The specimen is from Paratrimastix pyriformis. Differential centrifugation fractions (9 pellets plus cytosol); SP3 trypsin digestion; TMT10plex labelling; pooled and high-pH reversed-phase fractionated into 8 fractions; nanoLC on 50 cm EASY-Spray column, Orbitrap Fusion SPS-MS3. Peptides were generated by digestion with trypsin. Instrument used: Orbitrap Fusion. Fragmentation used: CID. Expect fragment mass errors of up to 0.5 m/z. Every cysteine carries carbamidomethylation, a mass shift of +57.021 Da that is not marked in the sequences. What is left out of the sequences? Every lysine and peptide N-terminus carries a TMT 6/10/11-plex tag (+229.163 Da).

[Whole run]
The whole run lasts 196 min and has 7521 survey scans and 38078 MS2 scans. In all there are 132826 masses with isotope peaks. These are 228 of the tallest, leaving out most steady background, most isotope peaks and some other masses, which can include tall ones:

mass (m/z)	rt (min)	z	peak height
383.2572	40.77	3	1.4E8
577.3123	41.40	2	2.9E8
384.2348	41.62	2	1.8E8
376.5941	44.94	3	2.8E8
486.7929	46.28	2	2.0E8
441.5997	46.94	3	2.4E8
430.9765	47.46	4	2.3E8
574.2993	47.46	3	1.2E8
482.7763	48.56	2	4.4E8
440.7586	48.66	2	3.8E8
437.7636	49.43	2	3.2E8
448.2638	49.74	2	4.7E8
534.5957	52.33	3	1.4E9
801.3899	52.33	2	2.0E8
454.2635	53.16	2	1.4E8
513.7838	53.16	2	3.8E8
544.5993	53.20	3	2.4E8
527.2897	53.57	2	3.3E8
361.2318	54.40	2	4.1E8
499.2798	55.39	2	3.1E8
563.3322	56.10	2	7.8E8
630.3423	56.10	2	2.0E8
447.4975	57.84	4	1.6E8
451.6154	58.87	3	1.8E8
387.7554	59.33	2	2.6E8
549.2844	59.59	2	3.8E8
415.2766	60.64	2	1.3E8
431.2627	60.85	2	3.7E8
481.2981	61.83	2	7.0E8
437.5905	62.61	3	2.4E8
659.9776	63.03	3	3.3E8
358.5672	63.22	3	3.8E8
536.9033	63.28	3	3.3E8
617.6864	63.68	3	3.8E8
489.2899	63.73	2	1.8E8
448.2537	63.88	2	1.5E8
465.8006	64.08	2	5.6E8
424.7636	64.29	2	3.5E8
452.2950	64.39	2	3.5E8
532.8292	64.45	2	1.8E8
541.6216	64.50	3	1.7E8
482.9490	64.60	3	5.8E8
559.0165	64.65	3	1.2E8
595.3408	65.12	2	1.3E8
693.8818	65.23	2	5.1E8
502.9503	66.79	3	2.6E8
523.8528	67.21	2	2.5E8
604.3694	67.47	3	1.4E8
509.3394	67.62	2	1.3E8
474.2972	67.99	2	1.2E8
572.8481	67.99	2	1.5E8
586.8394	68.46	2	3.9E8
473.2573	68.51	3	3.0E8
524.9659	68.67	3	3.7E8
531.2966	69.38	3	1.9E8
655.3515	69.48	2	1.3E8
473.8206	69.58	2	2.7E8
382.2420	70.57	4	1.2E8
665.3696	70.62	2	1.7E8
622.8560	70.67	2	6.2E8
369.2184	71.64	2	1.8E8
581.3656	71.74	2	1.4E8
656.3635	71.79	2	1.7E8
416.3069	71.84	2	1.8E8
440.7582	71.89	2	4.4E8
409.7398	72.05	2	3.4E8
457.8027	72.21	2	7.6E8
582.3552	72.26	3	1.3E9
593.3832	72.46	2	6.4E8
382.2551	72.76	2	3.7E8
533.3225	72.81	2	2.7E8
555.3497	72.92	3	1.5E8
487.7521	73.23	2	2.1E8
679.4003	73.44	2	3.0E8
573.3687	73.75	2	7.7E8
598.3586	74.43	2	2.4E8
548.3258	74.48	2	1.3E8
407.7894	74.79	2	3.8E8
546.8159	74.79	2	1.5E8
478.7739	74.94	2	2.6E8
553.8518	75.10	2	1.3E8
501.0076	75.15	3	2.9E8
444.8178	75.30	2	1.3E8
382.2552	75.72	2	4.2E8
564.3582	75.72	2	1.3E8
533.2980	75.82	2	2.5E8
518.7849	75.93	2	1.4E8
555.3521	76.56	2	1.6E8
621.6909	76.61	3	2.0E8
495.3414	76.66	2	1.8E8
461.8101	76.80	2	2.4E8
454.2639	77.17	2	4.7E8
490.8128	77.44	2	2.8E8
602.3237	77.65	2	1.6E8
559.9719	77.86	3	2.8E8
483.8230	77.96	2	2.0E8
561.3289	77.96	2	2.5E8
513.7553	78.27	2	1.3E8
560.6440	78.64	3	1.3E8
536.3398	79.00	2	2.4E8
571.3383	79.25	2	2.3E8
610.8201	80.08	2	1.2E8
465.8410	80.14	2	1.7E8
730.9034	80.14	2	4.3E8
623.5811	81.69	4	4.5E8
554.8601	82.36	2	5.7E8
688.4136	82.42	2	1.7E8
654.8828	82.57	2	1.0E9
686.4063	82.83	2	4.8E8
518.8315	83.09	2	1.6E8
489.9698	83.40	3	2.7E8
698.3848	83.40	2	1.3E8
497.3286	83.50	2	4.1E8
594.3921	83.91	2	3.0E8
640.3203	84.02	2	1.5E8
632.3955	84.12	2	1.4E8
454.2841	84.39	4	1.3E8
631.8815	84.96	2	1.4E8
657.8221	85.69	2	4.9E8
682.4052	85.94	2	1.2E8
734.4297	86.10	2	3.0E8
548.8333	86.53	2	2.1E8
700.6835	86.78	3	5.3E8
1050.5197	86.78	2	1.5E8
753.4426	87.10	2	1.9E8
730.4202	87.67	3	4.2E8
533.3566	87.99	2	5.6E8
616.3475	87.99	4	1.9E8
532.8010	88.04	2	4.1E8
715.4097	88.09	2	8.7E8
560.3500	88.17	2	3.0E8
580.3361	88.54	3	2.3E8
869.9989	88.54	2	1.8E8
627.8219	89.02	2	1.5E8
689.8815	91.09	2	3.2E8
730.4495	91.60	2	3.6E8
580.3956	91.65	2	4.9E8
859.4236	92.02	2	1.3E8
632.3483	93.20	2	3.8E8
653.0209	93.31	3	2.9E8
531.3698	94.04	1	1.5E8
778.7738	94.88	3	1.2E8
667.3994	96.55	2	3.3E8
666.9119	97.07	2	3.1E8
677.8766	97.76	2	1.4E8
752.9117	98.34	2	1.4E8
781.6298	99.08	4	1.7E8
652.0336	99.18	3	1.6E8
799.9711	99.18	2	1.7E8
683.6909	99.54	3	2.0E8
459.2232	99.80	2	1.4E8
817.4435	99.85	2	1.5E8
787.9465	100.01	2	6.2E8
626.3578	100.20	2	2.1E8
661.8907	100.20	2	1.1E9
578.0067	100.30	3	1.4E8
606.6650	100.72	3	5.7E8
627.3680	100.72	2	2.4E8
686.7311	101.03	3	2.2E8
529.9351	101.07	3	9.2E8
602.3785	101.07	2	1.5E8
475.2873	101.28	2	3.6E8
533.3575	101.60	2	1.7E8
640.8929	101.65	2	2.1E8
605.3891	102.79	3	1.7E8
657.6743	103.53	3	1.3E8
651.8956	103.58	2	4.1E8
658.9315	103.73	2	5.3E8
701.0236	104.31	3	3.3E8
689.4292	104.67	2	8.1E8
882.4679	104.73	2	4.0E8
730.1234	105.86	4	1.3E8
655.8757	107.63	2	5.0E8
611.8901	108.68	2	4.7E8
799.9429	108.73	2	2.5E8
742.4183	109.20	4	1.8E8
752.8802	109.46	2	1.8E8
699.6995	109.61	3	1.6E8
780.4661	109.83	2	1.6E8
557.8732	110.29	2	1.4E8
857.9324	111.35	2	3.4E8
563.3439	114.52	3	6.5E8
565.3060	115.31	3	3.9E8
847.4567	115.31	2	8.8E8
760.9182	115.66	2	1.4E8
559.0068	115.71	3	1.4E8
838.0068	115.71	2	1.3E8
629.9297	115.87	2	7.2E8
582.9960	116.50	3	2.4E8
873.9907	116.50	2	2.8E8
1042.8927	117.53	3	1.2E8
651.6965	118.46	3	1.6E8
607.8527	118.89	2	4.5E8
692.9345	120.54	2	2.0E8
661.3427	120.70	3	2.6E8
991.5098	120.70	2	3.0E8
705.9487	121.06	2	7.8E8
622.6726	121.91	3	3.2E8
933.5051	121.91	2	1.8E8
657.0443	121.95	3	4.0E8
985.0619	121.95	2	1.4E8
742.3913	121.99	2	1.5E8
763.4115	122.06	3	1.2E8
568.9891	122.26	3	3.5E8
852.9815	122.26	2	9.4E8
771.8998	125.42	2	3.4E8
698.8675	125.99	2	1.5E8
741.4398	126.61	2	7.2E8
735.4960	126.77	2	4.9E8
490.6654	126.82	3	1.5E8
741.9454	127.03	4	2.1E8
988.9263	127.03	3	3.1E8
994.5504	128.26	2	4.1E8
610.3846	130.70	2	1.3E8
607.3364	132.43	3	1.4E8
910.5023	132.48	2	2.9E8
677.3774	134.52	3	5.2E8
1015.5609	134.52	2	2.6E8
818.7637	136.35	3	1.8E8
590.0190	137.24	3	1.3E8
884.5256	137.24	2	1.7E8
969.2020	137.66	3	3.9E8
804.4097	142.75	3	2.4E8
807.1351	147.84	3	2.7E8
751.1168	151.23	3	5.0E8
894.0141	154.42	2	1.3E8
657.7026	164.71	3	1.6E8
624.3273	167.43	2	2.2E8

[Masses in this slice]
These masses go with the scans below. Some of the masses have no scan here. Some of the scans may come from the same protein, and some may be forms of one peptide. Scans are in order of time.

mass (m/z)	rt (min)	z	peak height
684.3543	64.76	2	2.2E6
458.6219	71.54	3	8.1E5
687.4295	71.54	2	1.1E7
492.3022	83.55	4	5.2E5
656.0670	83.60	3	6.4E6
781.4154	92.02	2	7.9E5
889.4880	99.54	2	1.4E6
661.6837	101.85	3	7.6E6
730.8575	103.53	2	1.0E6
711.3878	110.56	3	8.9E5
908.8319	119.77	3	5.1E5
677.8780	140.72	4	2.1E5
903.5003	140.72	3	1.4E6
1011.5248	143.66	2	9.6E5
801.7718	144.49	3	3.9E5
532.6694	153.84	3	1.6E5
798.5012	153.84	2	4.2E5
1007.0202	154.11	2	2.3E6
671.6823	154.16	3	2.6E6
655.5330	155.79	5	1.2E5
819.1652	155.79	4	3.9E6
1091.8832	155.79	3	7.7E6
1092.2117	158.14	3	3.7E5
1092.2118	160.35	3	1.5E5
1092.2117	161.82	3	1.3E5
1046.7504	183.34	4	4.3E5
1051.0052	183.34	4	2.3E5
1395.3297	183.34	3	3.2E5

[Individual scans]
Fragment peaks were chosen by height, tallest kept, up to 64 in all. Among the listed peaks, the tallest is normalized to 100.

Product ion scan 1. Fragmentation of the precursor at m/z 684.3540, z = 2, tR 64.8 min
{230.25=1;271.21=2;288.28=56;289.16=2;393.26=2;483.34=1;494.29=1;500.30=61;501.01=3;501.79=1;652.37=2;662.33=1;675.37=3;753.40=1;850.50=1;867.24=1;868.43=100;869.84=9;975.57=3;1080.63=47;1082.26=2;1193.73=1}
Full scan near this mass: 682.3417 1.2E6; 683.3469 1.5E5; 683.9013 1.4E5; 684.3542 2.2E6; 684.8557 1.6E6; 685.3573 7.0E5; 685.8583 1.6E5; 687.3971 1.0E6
Candidate peptides:
1) YTGTTDPDLR: 99%
Peak assignments: y2-NH3 = 271.21 | y2 = 288.28 | b1 = 393.26 | b2 = 494.29 | y4 = 500.30 | b4 = 652.37 | p-H2O++ = 675.37 | b5 = 753.40 | b6-H2O = 850.50 | b6 = 868.43 | y9 = 975.57 | b8 = 1080.63

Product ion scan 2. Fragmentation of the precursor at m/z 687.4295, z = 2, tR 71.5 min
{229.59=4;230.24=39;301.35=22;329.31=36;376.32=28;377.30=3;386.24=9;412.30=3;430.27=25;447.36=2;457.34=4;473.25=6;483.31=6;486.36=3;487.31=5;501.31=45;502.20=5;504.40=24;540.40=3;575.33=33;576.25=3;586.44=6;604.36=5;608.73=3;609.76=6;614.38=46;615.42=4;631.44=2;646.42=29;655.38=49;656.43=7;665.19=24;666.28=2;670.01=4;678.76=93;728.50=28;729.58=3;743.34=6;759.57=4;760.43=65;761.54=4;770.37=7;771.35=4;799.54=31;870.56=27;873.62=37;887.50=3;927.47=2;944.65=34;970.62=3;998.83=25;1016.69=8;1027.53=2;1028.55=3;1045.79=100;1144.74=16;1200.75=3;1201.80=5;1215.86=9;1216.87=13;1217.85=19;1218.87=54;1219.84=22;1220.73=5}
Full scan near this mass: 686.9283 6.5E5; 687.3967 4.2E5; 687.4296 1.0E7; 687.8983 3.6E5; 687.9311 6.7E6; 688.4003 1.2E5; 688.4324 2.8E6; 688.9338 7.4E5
Candidate peptides:
1) VTAINAAQK: 99%
Peak assignments: a1 = 301.35 | b1 = 329.31 | y1 = 376.32 | y1 iso1 = 377.30 | b2-H2O = 412.30 | b2 = 430.27 | b3-H2O = 483.31 | y2-H2O = 486.36 | y2-NH3 = 487.31 | b3 = 501.31 | b3 iso1 = 502.20 | y2 = 504.40 | y3 = 575.33 | y3 iso1 = 576.25 | a4 = 586.44 | b4 = 614.38 | b4 iso1 = 615.42 | y4 = 646.42 | p-H2O++ = 678.76 | b5 = 728.50 | b5 iso1 = 729.58 | y5 = 760.43 | y5 iso1 = 761.54 | b6 = 799.54 | b7 = 870.56 | y6 = 873.62 | y7 = 944.65 | a8 = 970.62 | b8 = 998.83 | y8-NH3 = 1028.55 | y8 = 1045.79

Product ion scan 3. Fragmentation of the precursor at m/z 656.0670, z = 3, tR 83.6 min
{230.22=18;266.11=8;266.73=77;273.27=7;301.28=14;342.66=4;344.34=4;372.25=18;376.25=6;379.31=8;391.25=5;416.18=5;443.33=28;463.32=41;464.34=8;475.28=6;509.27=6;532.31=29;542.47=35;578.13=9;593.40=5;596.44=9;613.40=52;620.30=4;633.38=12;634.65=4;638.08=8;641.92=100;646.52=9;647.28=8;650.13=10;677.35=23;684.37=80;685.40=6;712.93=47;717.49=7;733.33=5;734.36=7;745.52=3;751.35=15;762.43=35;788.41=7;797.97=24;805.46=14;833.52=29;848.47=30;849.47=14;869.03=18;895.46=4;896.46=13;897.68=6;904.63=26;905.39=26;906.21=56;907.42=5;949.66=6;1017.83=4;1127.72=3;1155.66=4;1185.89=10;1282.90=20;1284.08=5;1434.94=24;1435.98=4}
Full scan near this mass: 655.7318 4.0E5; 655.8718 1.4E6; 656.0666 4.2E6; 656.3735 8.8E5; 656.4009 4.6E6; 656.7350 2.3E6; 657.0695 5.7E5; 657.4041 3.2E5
Candidate peptides:
1) AAAVAAPPALVASDKR: 99%
Peak assignments: y2++ = 266.73 | a1 = 273.27 | b1 = 301.28 | a2 = 344.34 | b2 = 372.25 | b3 = 443.33 | b9++ = 475.28 | y2 or b10++ = 532.31 | b4 = 542.47 | y9++ = 593.40 | b5 = 613.40 | y10++ = 641.92 | p-H2O+++ = 650.13 | y11++ = 677.35 | b6 = 684.37 | b6 iso1 = 685.40 | y12++ = 712.93 | y4-NH3 = 717.49 | y4 = 734.36 | y13++ = 762.43 | y5-NH3 = 788.41 | y14++ = 797.97 | y5 = 805.46 | y15++ = 833.52 | b15++ = 896.46 | y6 = 904.63 | b9 = 949.66 | y7 = 1017.83 | y9 = 1185.89 | y10 = 1282.90 | y10 iso1 = 1284.08 | b14 = 1434.94 | b14 iso1 = 1435.98

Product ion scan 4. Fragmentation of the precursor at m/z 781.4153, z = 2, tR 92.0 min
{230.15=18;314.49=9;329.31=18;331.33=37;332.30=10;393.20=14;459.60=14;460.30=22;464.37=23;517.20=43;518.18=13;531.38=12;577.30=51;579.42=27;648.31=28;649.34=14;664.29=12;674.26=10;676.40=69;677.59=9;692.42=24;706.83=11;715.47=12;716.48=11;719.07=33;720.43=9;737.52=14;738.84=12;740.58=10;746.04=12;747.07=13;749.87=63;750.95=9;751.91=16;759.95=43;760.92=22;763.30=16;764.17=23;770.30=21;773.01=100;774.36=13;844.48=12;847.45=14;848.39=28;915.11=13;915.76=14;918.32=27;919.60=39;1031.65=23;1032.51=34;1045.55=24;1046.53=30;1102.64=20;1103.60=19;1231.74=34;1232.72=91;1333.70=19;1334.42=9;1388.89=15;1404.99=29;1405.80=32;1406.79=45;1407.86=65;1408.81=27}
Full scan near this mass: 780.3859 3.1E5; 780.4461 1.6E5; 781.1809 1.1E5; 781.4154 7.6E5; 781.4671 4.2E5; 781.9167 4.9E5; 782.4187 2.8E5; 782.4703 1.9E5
Candidate peptides:
1) TGEMAQAIAEGVR: 99%
Peak assignments: y3 or b1 = 331.33 | y4 = 460.30 | b3 = 517.20 | b3 iso1 = 518.18 | y5 = 531.38 | b4 = 648.31 | b4 iso1 = 649.34 | y7 = 715.47 | b6 = 847.45 | b7 = 918.32 | b8 = 1031.65 | y10 = 1045.55 | b9 = 1102.64 | y12 = 1231.74

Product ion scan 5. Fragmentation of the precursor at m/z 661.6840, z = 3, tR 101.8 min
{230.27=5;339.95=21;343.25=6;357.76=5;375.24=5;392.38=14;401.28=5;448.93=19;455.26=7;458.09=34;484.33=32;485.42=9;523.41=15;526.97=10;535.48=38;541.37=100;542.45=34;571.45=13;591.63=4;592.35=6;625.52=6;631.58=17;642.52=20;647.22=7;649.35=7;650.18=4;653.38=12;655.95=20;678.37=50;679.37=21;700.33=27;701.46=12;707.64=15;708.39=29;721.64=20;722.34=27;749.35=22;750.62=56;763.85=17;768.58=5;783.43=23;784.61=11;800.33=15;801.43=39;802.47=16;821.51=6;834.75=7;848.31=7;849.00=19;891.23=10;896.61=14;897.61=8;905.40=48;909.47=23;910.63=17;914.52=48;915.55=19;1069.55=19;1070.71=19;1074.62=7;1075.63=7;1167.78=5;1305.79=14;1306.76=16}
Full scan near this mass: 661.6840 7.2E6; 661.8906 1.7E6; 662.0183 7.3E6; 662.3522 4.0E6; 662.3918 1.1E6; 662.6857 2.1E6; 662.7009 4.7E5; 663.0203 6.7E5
Candidate peptides:
1) LDIETICCAHGPVIR: 99%
Peak assignments: y6++ = 339.95 | b1 = 343.25 | y7++ = 375.24 | b5++ = 401.28 | y8++ = 455.26 | b2 or b6++ = 458.09 | y4 = 484.33 | y4 iso1 = 485.42 | y5-H2O = 523.41 | y9++ = 535.48 | y5 = 541.37 | y5 iso1 = 542.45 | b3 = 571.45 | y10++ = 591.63 | y11++ = 642.52 | b9++ = 653.38 | p-H2O+++ = 655.95 | y6 = 678.37 | y6 iso1 = 679.37 | b4 = 700.33 | b4 iso1 = 701.46 | b10++ = 722.34 | y7 = 749.35 | b11++ = 750.62 | y13++ = 763.85 | b5-H2O = 783.43 | b5-H2O iso1 = 784.61 | b5 = 801.43 | b5 iso1 = 802.47 | b13++ = 848.31 | b14++ = 905.40 | y8 = 909.47 | b6 = 914.52 | b6 iso1 = 915.55 | y9 = 1069.55 | b7 = 1074.62

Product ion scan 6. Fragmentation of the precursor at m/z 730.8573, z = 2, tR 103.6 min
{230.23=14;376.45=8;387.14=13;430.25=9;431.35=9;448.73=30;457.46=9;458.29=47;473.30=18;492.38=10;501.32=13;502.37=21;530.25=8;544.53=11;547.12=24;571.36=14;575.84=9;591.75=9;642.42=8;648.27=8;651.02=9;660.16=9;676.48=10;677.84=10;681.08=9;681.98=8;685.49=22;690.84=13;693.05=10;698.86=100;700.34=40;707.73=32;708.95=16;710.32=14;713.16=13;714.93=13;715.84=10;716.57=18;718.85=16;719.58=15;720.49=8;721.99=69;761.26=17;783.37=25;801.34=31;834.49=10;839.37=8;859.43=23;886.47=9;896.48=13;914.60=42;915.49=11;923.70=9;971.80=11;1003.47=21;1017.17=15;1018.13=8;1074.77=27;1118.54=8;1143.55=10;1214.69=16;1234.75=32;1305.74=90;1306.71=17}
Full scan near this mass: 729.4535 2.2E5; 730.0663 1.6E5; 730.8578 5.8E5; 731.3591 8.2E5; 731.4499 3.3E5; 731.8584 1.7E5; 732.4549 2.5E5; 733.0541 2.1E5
Relative to scan 5, this peptide measures about 522.33 Da lighter. Recurring here: scan 5's b3, b4, b5, b6 and b7. Moved by the same mass, divided by the ion's charge: scan 5's y8 to 387.14 (y3 here), y9 to 547.12 (y4 here), y13++ to 502.37 (y8++ here).
Candidate peptides:
1) LDIETICCAH: 99%
Peak assignments: y3 = 387.14 | a2 = 430.25 | b2 = 458.29 | y8++ = 502.37 | y4 = 547.12 | b3 = 571.36 | y5 = 660.16 | b4 = 700.34 | p-H2O++ = 721.99 | y6 = 761.26 | b5-H2O = 783.37 | b5 = 801.34 | b6-H2O = 896.48 | b6 = 914.60 | b6 iso1 = 915.49 | y8 = 1003.47 | b7 = 1074.77 | y9 = 1118.54 | b8 = 1234.75 | b9 = 1305.74 | b9 iso1 = 1306.71

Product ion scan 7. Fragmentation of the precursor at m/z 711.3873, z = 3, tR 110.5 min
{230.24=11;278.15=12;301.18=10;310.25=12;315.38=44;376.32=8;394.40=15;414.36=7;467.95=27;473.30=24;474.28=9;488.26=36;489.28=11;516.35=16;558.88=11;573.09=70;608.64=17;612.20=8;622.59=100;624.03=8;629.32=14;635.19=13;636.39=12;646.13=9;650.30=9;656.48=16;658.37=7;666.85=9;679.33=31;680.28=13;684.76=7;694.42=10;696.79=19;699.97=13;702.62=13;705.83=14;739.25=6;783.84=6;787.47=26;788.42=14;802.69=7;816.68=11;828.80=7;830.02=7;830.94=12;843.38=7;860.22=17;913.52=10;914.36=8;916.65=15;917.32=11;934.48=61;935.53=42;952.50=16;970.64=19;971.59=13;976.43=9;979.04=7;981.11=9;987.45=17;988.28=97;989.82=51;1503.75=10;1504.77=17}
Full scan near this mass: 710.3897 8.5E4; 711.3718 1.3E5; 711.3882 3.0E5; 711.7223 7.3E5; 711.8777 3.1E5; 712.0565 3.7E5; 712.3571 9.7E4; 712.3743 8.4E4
Candidate peptides:
1) ALNQWAGWMTDRPK: 99%
Peak assignments: b1 = 301.18 | y3++ = 315.38 | y1 = 376.32 | b2 = 414.36 | y2 = 473.30 | y2 iso1 = 474.28 | y3 = 629.32 | y9++ = 646.13 | b4 = 656.48 | y10++ = 739.25 | y11++ = 802.69 | y12++ = 860.22 | b6 = 913.52 | y13++ = 916.65 | b7-H2O = 952.50 | b7 = 970.64 | b7 iso1 = 971.59 | y6 = 976.43 | b11 = 1503.75

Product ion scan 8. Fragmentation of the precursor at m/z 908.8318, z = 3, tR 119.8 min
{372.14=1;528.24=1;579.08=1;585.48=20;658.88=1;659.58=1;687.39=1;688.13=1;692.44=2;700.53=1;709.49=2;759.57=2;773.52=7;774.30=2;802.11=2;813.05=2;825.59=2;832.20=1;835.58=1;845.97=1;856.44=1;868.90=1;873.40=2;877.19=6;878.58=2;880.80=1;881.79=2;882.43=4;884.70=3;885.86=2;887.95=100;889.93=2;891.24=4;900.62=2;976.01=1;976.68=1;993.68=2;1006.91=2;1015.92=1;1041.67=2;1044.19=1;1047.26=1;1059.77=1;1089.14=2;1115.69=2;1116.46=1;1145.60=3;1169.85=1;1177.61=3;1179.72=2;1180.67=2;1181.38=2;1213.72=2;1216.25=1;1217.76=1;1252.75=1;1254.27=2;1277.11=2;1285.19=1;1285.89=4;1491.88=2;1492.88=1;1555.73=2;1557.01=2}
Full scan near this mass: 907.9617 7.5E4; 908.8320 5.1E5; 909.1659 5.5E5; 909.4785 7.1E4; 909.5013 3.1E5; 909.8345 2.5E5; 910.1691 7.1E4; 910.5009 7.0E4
Candidate peptides:
1) AAPVKEDFTQGPM(ox)SVLFASVR: 99%
Peak assignments: b7++ = 585.48 | b9++ = 709.49 | b11++ = 802.11 | y19++ = 1177.61

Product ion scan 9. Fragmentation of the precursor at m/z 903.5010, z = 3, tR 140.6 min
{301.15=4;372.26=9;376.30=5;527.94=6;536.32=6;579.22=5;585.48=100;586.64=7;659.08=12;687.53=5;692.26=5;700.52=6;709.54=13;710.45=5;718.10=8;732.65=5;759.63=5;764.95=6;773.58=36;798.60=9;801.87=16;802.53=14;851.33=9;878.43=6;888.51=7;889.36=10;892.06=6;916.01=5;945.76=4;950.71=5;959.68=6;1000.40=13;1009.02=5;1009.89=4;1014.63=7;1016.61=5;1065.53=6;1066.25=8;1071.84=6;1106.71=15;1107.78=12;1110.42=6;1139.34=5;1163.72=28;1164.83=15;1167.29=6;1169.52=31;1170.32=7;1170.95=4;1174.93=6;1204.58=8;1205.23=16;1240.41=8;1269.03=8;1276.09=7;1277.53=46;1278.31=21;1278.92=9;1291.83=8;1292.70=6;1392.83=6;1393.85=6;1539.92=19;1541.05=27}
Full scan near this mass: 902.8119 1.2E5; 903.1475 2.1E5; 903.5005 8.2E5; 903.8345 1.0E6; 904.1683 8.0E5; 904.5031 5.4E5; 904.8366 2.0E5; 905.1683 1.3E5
Compared with scan 8, this peptide measures about 15.99 Da lighter. Shared peaks include that scan's b7++, b9++ and b11++. Shifted by that mass, divided by the ion's charge: that scan's y19++ to 1169.52.
Candidate peptides:
1) AAPVKEDFTQGPMSVLFASVR: 99%
Peak assignments: b1 = 301.15 | b2 = 372.26 | b6++ = 527.94 | b7++ = 585.48 | b8++ = 659.08 | b9++ = 709.54 | b10++ = 773.58 | b11++ = 801.87 | b13++ = 916.01 | b14-H2O++ = 950.71 | b14++ = 959.68 | b15-H2O++ = 1000.40 | b15++ = 1009.02 | y10 = 1106.71 | y10 iso1 = 1107.78 | b17++ = 1139.34 | y11 = 1163.72 | y11 iso1 = 1164.83 | y19++ = 1169.52 | b18++ = 1174.93 | y12 = 1291.83 | y12 iso1 = 1292.70 | y13 = 1392.83 | y13 iso1 = 1393.85 | y14 = 1539.92

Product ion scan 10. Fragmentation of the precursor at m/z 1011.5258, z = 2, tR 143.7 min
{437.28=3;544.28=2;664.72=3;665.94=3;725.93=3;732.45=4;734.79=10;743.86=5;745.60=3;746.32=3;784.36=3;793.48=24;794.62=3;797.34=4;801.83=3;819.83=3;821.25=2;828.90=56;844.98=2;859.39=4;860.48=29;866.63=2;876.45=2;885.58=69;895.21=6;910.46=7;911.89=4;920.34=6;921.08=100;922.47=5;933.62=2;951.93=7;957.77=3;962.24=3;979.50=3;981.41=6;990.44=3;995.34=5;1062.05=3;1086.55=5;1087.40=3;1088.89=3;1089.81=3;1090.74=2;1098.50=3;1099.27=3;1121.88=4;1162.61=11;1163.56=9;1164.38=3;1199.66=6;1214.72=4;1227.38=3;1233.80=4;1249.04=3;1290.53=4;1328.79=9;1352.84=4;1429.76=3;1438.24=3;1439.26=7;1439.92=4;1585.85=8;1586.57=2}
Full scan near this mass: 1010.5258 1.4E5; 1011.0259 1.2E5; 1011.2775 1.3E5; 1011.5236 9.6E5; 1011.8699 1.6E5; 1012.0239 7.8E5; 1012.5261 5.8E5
Candidate peptides:
1) QWSTQPELETGVALAY: 90%
Peak assignments: y4 = 437.28 | b2 = 544.28 | b4 = 732.45 | b5 = 860.48 | b7 = 1086.55 | b7 iso1 = 1087.40 | y11 = 1162.61 | y11 iso1 = 1163.56 | b8 = 1199.66 | b9 = 1328.79 | b10 = 1429.76 | b12 = 1585.85

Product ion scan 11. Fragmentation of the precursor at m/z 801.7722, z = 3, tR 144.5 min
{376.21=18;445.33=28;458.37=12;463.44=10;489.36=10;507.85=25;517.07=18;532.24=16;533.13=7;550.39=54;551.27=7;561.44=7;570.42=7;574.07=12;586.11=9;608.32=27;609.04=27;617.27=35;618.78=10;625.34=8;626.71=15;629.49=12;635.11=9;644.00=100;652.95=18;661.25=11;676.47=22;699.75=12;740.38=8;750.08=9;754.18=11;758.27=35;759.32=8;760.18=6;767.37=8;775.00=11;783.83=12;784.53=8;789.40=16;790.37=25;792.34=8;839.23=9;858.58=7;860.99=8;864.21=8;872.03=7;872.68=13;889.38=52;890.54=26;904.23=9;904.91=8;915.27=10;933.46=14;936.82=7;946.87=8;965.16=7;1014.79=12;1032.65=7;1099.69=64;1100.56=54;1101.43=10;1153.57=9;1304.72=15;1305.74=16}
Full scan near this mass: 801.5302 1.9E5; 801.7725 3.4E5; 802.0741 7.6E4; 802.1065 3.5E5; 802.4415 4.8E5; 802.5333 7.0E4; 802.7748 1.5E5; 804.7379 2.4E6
Candidate peptides:
1) LVYALGSVNSAPLPMEPIM(ox)R: 99%
Peak assignments: y7++ = 445.33 | y4 = 532.24 | y4 iso1 = 533.13 | y9++ = 550.39 | y10++ = 586.11 | b10-H2O++ = 608.32 | b10++ = 617.27 | y11++ = 629.49 | b11-H2O++ = 644.00 | b11++ = 652.95 | y5 = 661.25 | b4 = 676.47 | b13++ = 758.27 | b5 = 789.40 | y6 = 792.34 | b15++ = 872.03 | y7 = 889.38 | y7 iso1 = 890.54 | b7 = 933.46 | b16++ = 936.82 | b8 = 1032.65 | y9 = 1099.69 | y9 iso1 = 1100.56 | b11 = 1304.72

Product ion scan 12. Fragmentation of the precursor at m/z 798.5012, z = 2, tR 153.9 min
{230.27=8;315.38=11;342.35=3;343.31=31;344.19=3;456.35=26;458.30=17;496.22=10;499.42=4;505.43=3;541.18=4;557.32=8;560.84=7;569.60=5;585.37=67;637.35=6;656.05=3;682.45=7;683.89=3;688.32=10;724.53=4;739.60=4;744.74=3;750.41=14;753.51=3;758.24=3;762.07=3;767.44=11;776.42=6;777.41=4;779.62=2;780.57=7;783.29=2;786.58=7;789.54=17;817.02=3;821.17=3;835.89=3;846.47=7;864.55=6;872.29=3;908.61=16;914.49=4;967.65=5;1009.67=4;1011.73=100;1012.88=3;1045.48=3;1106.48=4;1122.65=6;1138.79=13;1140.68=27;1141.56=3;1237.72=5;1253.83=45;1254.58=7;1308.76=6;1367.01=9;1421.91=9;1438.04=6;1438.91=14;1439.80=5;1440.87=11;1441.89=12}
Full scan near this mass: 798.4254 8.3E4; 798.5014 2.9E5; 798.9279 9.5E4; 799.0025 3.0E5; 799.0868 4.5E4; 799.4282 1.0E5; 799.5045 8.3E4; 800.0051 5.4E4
Candidate peptides:
1) LLEPLLTEVALR: 99%
Peak assignments: a1 = 315.38 | b1 = 343.31 | b2 = 456.35 | y4 = 458.30 | a3 = 557.32 | b3 = 585.37 | b4 = 682.45 | y6 = 688.32 | a5 = 767.44 | p-H2O++ = 789.54 | b6 = 908.61 | y8 = 914.49 | b7 = 1009.67 | y9 = 1011.73 | y9 iso1 = 1012.88 | y10-H2O = 1122.65 | b8 = 1138.79 | y10 = 1140.68 | y10 iso1 = 1141.56 | b9 = 1237.72 | y11 = 1253.83 | b10 = 1308.76 | b11 = 1421.91

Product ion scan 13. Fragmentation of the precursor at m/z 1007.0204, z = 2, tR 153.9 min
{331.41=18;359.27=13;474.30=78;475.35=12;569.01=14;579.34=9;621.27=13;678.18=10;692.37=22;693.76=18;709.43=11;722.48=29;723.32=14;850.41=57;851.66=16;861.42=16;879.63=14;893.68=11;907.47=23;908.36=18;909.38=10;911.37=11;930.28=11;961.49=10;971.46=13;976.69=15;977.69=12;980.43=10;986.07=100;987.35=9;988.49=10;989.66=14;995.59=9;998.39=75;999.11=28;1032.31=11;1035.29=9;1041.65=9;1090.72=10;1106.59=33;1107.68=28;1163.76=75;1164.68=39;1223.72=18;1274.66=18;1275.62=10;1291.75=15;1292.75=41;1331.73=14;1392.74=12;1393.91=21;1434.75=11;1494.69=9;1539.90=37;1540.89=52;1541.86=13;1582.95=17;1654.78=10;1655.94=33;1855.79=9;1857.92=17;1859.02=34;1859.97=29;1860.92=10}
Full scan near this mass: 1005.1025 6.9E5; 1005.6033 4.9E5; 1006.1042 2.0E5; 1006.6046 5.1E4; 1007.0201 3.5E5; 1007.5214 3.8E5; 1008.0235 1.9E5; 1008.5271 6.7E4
Relative to scan 9, the neutral mass is about 695.45 Da lighter. The peaks in common include scan 9's y10, y11, y12, y13 and y14.
Candidate peptides:
1) EDFTQGPMSVLFASVR: 99%
Peak assignments: a1 = 331.41 | b1 = 359.27 | b2 = 474.30 | b2 iso1 = 475.35 | y5 = 579.34 | b3 = 621.27 | y6 = 692.37 | b4 = 722.48 | b4 iso1 = 723.32 | b5 = 850.41 | a6 = 879.63 | b6 = 907.47 | a7 = 976.69 | b7-NH3 = 987.35 | p-H2O++ = 998.39 | y10 = 1106.59 | y10 iso1 = 1107.68 | y11 = 1163.76 | y11 iso1 = 1164.68 | y12-NH3 = 1274.66 | y12-NH3 iso1 = 1275.62 | y12 = 1291.75 | y13 = 1392.74 | b11 = 1434.75 | y14 = 1539.90 | y15 = 1654.78

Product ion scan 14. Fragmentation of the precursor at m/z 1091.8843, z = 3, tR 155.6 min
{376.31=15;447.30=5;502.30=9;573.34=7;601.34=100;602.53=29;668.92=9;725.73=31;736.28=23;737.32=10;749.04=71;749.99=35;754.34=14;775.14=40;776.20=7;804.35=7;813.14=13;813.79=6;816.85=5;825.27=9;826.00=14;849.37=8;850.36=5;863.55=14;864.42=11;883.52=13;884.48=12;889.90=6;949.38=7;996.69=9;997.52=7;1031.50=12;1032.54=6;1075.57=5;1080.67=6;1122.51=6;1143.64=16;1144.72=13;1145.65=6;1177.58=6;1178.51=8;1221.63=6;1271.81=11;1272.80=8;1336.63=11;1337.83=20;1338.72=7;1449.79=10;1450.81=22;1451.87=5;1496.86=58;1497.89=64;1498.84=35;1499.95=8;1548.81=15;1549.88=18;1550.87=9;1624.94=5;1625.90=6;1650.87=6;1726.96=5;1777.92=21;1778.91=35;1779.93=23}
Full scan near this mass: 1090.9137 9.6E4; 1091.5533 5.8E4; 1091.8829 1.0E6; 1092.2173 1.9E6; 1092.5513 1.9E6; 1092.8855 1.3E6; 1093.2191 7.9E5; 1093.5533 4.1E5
Candidate peptides:
1) SQGVPCDTFDLVTQPQGAFLECFAK: 99%
Peak assignments: y1 = 376.31 | y2 = 447.30 | b3 = 502.30 | a4 = 573.34 | b4 = 601.34 | b4 iso1 = 602.53 | b10++ = 668.92 | y11++ = 749.04 | y4 = 754.34 | b12++ = 775.14 | y12++ = 813.14 | b13++ = 825.27 | y13++ = 863.55 | y5 = 883.52 | y6 = 996.69 | y6 iso1 = 997.52 | y7 = 1143.64 | y7 iso1 = 1144.72 | b9 = 1221.63 | y9 = 1271.81 | y9 iso1 = 1272.80 | b10 = 1336.63 | b11 or b24++ = 1449.79 | y11 = 1496.86 | y11 iso1 = 1497.89 | b12 = 1548.81 | b12 iso1 = 1549.88 | y12 = 1624.94 | y12 iso1 = 1625.90 | b14 = 1777.92

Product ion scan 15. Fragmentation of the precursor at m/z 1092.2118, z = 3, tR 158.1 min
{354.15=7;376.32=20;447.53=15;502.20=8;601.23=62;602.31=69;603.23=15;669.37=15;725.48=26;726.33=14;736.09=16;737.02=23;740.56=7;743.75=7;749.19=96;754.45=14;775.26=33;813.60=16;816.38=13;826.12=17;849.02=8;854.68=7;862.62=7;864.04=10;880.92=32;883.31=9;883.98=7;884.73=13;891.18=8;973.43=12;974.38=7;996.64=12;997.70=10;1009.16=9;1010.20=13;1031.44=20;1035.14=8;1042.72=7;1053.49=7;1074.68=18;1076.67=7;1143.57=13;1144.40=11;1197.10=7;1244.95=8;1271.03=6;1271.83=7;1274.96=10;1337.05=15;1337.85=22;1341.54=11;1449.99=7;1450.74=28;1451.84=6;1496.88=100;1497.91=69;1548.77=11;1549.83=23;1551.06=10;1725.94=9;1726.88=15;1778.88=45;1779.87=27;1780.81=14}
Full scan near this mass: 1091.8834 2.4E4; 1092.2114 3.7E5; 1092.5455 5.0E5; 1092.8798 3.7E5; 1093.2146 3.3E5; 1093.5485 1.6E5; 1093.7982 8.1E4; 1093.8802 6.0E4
Candidate peptides:
1) SQ(deam)GVPCDTFDLVTQPQGAFLECFAK: 40%
2) SQGVPCDTFDLVTQ(deam)PQGAFLECFAK: 30%
3) SQGVPCDTFDLVTQPQ(deam)GAFLECFAK: 10%
4) another sequence or form: 20%
Peak assignments (top candidate): y1 = 376.32 | y2 = 447.53 | b4 = 602.31 | b4 iso1 = 603.23 | b10++ = 669.37 | y11++ = 749.19 | y4 = 754.45 | b12++ = 775.26 | b13++ = 826.12 | y13-H2O++ = 854.68 | b14-H2O++ = 880.92 | y6 = 996.64 | y6 iso1 = 997.70 | b17++ = 1031.44 | y7 = 1143.57 | y7 iso1 = 1144.40 | y9 = 1271.83 | y21++ = 1337.05 | b22++ = 1341.54 | b11 = 1450.74 | b11 iso1 = 1451.84 | y11 = 1496.88 | y11 iso1 = 1497.91 | b12 = 1549.83 | y13 = 1725.94 | b14 = 1778.88 | b14 iso1 = 1779.87

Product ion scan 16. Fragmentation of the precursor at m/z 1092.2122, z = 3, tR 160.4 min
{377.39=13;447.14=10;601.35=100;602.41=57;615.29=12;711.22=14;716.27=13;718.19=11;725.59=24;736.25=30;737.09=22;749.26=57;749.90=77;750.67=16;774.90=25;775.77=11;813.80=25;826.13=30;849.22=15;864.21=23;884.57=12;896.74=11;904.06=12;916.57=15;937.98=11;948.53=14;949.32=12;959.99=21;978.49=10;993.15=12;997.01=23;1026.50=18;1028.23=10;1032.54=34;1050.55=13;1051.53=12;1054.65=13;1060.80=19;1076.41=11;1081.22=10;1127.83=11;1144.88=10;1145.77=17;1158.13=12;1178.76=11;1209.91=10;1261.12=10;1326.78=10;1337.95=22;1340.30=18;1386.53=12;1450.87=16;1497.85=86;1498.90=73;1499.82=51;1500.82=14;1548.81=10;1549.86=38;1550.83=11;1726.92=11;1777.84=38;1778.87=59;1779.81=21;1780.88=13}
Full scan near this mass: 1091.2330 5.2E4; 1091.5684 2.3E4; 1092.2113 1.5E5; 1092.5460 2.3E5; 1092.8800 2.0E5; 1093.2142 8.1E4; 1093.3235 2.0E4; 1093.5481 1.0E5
Relative to scan 14, this peptide measures about 0.98 Da heavier. Recurring here: that scan's b4, b12, b12++, b14 and y2.
Candidate peptides:
1) SQGVPCDTFDLVTQPQ(deam)GAFLECFAK: 70%
2) another sequence or form: 30%
Peak assignments: y2 = 447.14 | b4 = 601.35 | b11++ = 725.59 | y4-H2O = 736.25 | b12++ = 774.90 | y12++ = 813.80 | y13++ = 864.21 | b15++ = 937.98 | y6-H2O = 978.49 | b21++ = 1261.12 | y21++ = 1337.95 | y11 = 1497.85 | y11 iso1 = 1498.90 | b12 = 1548.81 | y13 = 1726.92 | b14 = 1777.84

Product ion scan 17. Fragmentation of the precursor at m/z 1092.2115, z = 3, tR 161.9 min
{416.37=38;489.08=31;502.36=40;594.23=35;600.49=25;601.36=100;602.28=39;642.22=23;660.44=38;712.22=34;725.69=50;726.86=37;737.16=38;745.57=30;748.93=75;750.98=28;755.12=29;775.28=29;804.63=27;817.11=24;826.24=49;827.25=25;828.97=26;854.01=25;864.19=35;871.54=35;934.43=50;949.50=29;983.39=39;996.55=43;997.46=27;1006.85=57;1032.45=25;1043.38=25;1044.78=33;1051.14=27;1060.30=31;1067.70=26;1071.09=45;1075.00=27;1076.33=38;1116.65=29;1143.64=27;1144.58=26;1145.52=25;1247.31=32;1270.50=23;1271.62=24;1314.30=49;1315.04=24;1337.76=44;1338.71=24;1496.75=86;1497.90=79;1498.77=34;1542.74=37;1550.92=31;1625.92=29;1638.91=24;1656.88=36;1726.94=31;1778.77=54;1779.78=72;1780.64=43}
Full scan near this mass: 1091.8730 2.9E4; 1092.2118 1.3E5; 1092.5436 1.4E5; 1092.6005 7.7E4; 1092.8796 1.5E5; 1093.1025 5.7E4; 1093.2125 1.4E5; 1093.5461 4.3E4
Candidate peptides:
1) SQGVPCDTFDLVTQ(deam)PQGAFLECFAK: 35%
2) SQ(deam)GVPCDTFDLVTQPQGAFLECFAK: 35%
3) another sequence or form: 30%
Peak assignments (top candidate): b3 = 502.36 | b4 = 601.36 | b4 iso1 = 602.28 | y11++ = 748.93 | b12++ = 775.28 | y12-H2O++ = 804.63 | y13++ = 864.19 | y6 = 996.55 | y6 iso1 = 997.46 | y7 = 1143.64 | y9 = 1271.62 | y21++ = 1337.76 | y11 = 1496.75 | y11 iso1 = 1497.90 | y12 = 1625.92 | y13 = 1726.94 | b14 = 1778.77 | b14 iso1 = 1779.78

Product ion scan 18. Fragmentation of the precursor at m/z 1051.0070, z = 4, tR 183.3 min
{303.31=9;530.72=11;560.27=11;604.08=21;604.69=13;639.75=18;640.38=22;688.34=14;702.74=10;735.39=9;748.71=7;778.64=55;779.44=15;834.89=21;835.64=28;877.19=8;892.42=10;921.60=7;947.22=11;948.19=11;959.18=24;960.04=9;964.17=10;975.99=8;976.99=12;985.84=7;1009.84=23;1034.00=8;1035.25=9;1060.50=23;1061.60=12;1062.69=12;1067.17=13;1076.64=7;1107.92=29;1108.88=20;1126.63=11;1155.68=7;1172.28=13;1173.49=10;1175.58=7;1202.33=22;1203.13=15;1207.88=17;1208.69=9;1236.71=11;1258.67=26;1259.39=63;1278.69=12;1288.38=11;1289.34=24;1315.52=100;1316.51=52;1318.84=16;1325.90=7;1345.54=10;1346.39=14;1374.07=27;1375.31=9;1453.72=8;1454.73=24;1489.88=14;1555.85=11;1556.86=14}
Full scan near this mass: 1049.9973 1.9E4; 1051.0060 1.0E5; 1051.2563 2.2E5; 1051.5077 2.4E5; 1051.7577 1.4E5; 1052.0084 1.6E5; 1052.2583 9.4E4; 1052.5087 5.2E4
Candidate peptides:
1) M(ox)ATSDPDIFACGDCAEFDGLLLPLWNNATAQGTVAGR at M+1: 80%
2) another sequence or form: 20%
Peak assignments: y3 = 303.31 | y6 = 560.27 | y7 = 688.34 | y15++ = 778.64 | y19++ = 976.99 | y20++ = 1034.00 | b8 = 1076.64 | y21++ = 1107.92 | y22++ = 1172.28 | y23++ = 1207.88 | y13 or y25++ = 1345.54 | y26++ = 1374.07 | y27++ = 1453.72 | b11 = 1454.73 | y15 = 1555.85

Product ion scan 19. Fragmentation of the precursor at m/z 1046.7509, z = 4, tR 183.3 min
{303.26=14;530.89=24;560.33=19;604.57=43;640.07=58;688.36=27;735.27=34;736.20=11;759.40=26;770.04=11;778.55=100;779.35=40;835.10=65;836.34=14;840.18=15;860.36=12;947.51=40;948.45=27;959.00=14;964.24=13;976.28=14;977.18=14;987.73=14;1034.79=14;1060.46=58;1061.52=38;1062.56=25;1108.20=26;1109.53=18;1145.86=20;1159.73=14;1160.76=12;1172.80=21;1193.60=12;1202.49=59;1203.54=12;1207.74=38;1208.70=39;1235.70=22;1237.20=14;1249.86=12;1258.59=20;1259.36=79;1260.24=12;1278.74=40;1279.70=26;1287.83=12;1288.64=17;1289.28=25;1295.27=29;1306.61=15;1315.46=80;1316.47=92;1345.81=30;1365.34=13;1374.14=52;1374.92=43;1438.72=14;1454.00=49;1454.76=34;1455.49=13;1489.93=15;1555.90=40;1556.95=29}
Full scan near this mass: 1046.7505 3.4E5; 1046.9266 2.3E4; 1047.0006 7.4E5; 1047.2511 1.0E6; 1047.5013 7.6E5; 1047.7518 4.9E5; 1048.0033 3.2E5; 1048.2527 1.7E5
Candidate peptides:
1) MATSDPDIFACGDCAEFDGLLLPLWNNATAQGTVAGR: 99%
Peak assignments: y3 = 303.26 | y6 = 560.33 | b9++ = 604.57 | b10++ = 640.07 | y7 = 688.36 | b5 = 735.27 | b5 iso1 = 736.20 | y8 = 759.40 | y15++ = 778.55 | y16++ = 835.10 | y9 = 860.36 | b7 = 947.51 | b8 = 1060.46 | b8 iso1 = 1061.52 | b19++ = 1145.86 | y12 = 1159.73 | y12 iso1 = 1160.76 | b20++ = 1202.49 | b9 or y23++ = 1207.74 | b21-H2O++ = 1249.86 | b21++ = 1258.59 | b10 = 1278.74 | b10 iso1 = 1279.70 | y24++ = 1287.83 | b22++ = 1315.46 | y13 = 1345.81 | y26++ = 1374.14 | b11 = 1438.72 | y27++ = 1454.00 | y15 = 1555.90 | y15 iso1 = 1556.95

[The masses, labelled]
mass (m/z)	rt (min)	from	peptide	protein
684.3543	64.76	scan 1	YTGTTDPDLR	Flavo-diiron protein FprA1 (A0ABQ8UF57)
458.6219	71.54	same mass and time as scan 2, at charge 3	VTAINAAQK	Flavo-diiron protein FprA1 (A0ABQ8UF57)
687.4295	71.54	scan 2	VTAINAAQK	Flavo-diiron protein FprA1 (A0ABQ8UF57)
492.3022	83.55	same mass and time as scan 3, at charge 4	AAAVAAPPALVASDKR	Flavo-diiron protein FprA1 (A0ABQ8UF57)
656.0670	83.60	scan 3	AAAVAAPPALVASDKR	Flavo-diiron protein FprA1 (A0ABQ8UF57)
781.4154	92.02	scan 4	TGEMAQAIAEGVR	Flavo-diiron protein FprA1 (A0ABQ8UF57)
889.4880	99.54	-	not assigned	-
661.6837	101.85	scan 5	LDIETICCAHGPVIR	Flavo-diiron protein FprA1 (A0ABQ8UF57)
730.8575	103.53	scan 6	LDIETICCAH	Flavo-diiron protein FprA1 (A0ABQ8UF57)
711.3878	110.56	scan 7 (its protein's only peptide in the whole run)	ALNQWAGWMTDRPK	Serine/threonine protein kinase (A0ABQ8UIB9) (rests on one peptide)
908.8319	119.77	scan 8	AAPVKEDFTQGPM(ox)SVLFASVR	Small nuclear ribonucleoprotein Sm D2 (A0ABQ8UGW1)
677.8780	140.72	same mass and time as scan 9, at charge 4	AAPVKEDFTQGPMSVLFASVR	Small nuclear ribonucleoprotein Sm D2 (A0ABQ8UGW1)
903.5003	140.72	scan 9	AAPVKEDFTQGPMSVLFASVR	Small nuclear ribonucleoprotein Sm D2 (A0ABQ8UGW1)
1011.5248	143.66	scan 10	QWSTQPELETGVALAY	Flavo-diiron protein FprA1 (A0ABQ8UF57)
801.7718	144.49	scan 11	LVYALGSVNSAPLPMEPIM(ox)R	Flavo-diiron protein FprA1 (A0ABQ8UF57)
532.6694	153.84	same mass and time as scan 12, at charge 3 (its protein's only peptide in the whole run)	LLEPLLTEVALR	Cilia- and flagella-associated protein 46 (A0ABQ8UUN6) (rests on one peptide)
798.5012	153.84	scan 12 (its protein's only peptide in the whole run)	LLEPLLTEVALR	Cilia- and flagella-associated protein 46 (A0ABQ8UUN6) (rests on one peptide)
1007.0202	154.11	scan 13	EDFTQGPMSVLFASVR	Small nuclear ribonucleoprotein Sm D2 (A0ABQ8UGW1)
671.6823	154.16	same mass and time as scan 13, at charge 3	EDFTQGPMSVLFASVR	Small nuclear ribonucleoprotein Sm D2 (A0ABQ8UGW1)
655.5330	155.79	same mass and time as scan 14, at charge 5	SQGVPCDTFDLVTQPQGAFLECFAK	Flavo-diiron protein FprA1 (A0ABQ8UF57)
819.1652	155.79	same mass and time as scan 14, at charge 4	SQGVPCDTFDLVTQPQGAFLECFAK	Flavo-diiron protein FprA1 (A0ABQ8UF57)
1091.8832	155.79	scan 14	SQGVPCDTFDLVTQPQGAFLECFAK	Flavo-diiron protein FprA1 (A0ABQ8UF57)
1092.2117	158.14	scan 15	SQ(deam)GVPCDTFDLVTQPQGAFLECFAK (only a guess)	Flavo-diiron protein FprA1 (A0ABQ8UF57), if the peptide is right
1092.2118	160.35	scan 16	SQGVPCDTFDLVTQPQ(deam)GAFLECFAK (uncertain)	Flavo-diiron protein FprA1 (A0ABQ8UF57), if the peptide is right
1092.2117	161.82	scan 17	SQGVPCDTFDLVTQ(deam)PQGAFLECFAK (only a guess)	Flavo-diiron protein FprA1 (A0ABQ8UF57), if the peptide is right
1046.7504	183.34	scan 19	MATSDPDIFACGDCAEFDGLLLPLWNNATAQGTVAGR	Flavo-diiron protein FprA1 (A0ABQ8UF57)
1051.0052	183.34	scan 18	M(ox)ATSDPDIFACGDCAEFDGLLLPLWNNATAQGTVAGR at M+1 (uncertain)	Flavo-diiron protein FprA1 (A0ABQ8UF57), if the peptide is right
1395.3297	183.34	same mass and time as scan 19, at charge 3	MATSDPDIFACGDCAEFDGLLLPLWNNATAQGTVAGR	Flavo-diiron protein FprA1 (A0ABQ8UF57)

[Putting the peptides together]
- Scans 1, 2, 3, 4, 5, 6, 10, 11, 14 and 19: 10 peptides of Flavo-diiron protein FprA1 (PAPYR_9608, A0ABQ8UF57). These scans cover residues 226-240, 252-267, 274-311, 453-462, 853-868, 1008-1016, 1031-1050 and 1201-1237 of its 1335 residues. Scans 15, 16, 17 and 18 may belong here too.
- Scans 8, 9 and 13: 2 peptides of Small nuclear ribonucleoprotein Sm D2 (PAPYR_5668, A0ABQ8UGW1). These scans cover residues 16-36 of its 113 residues.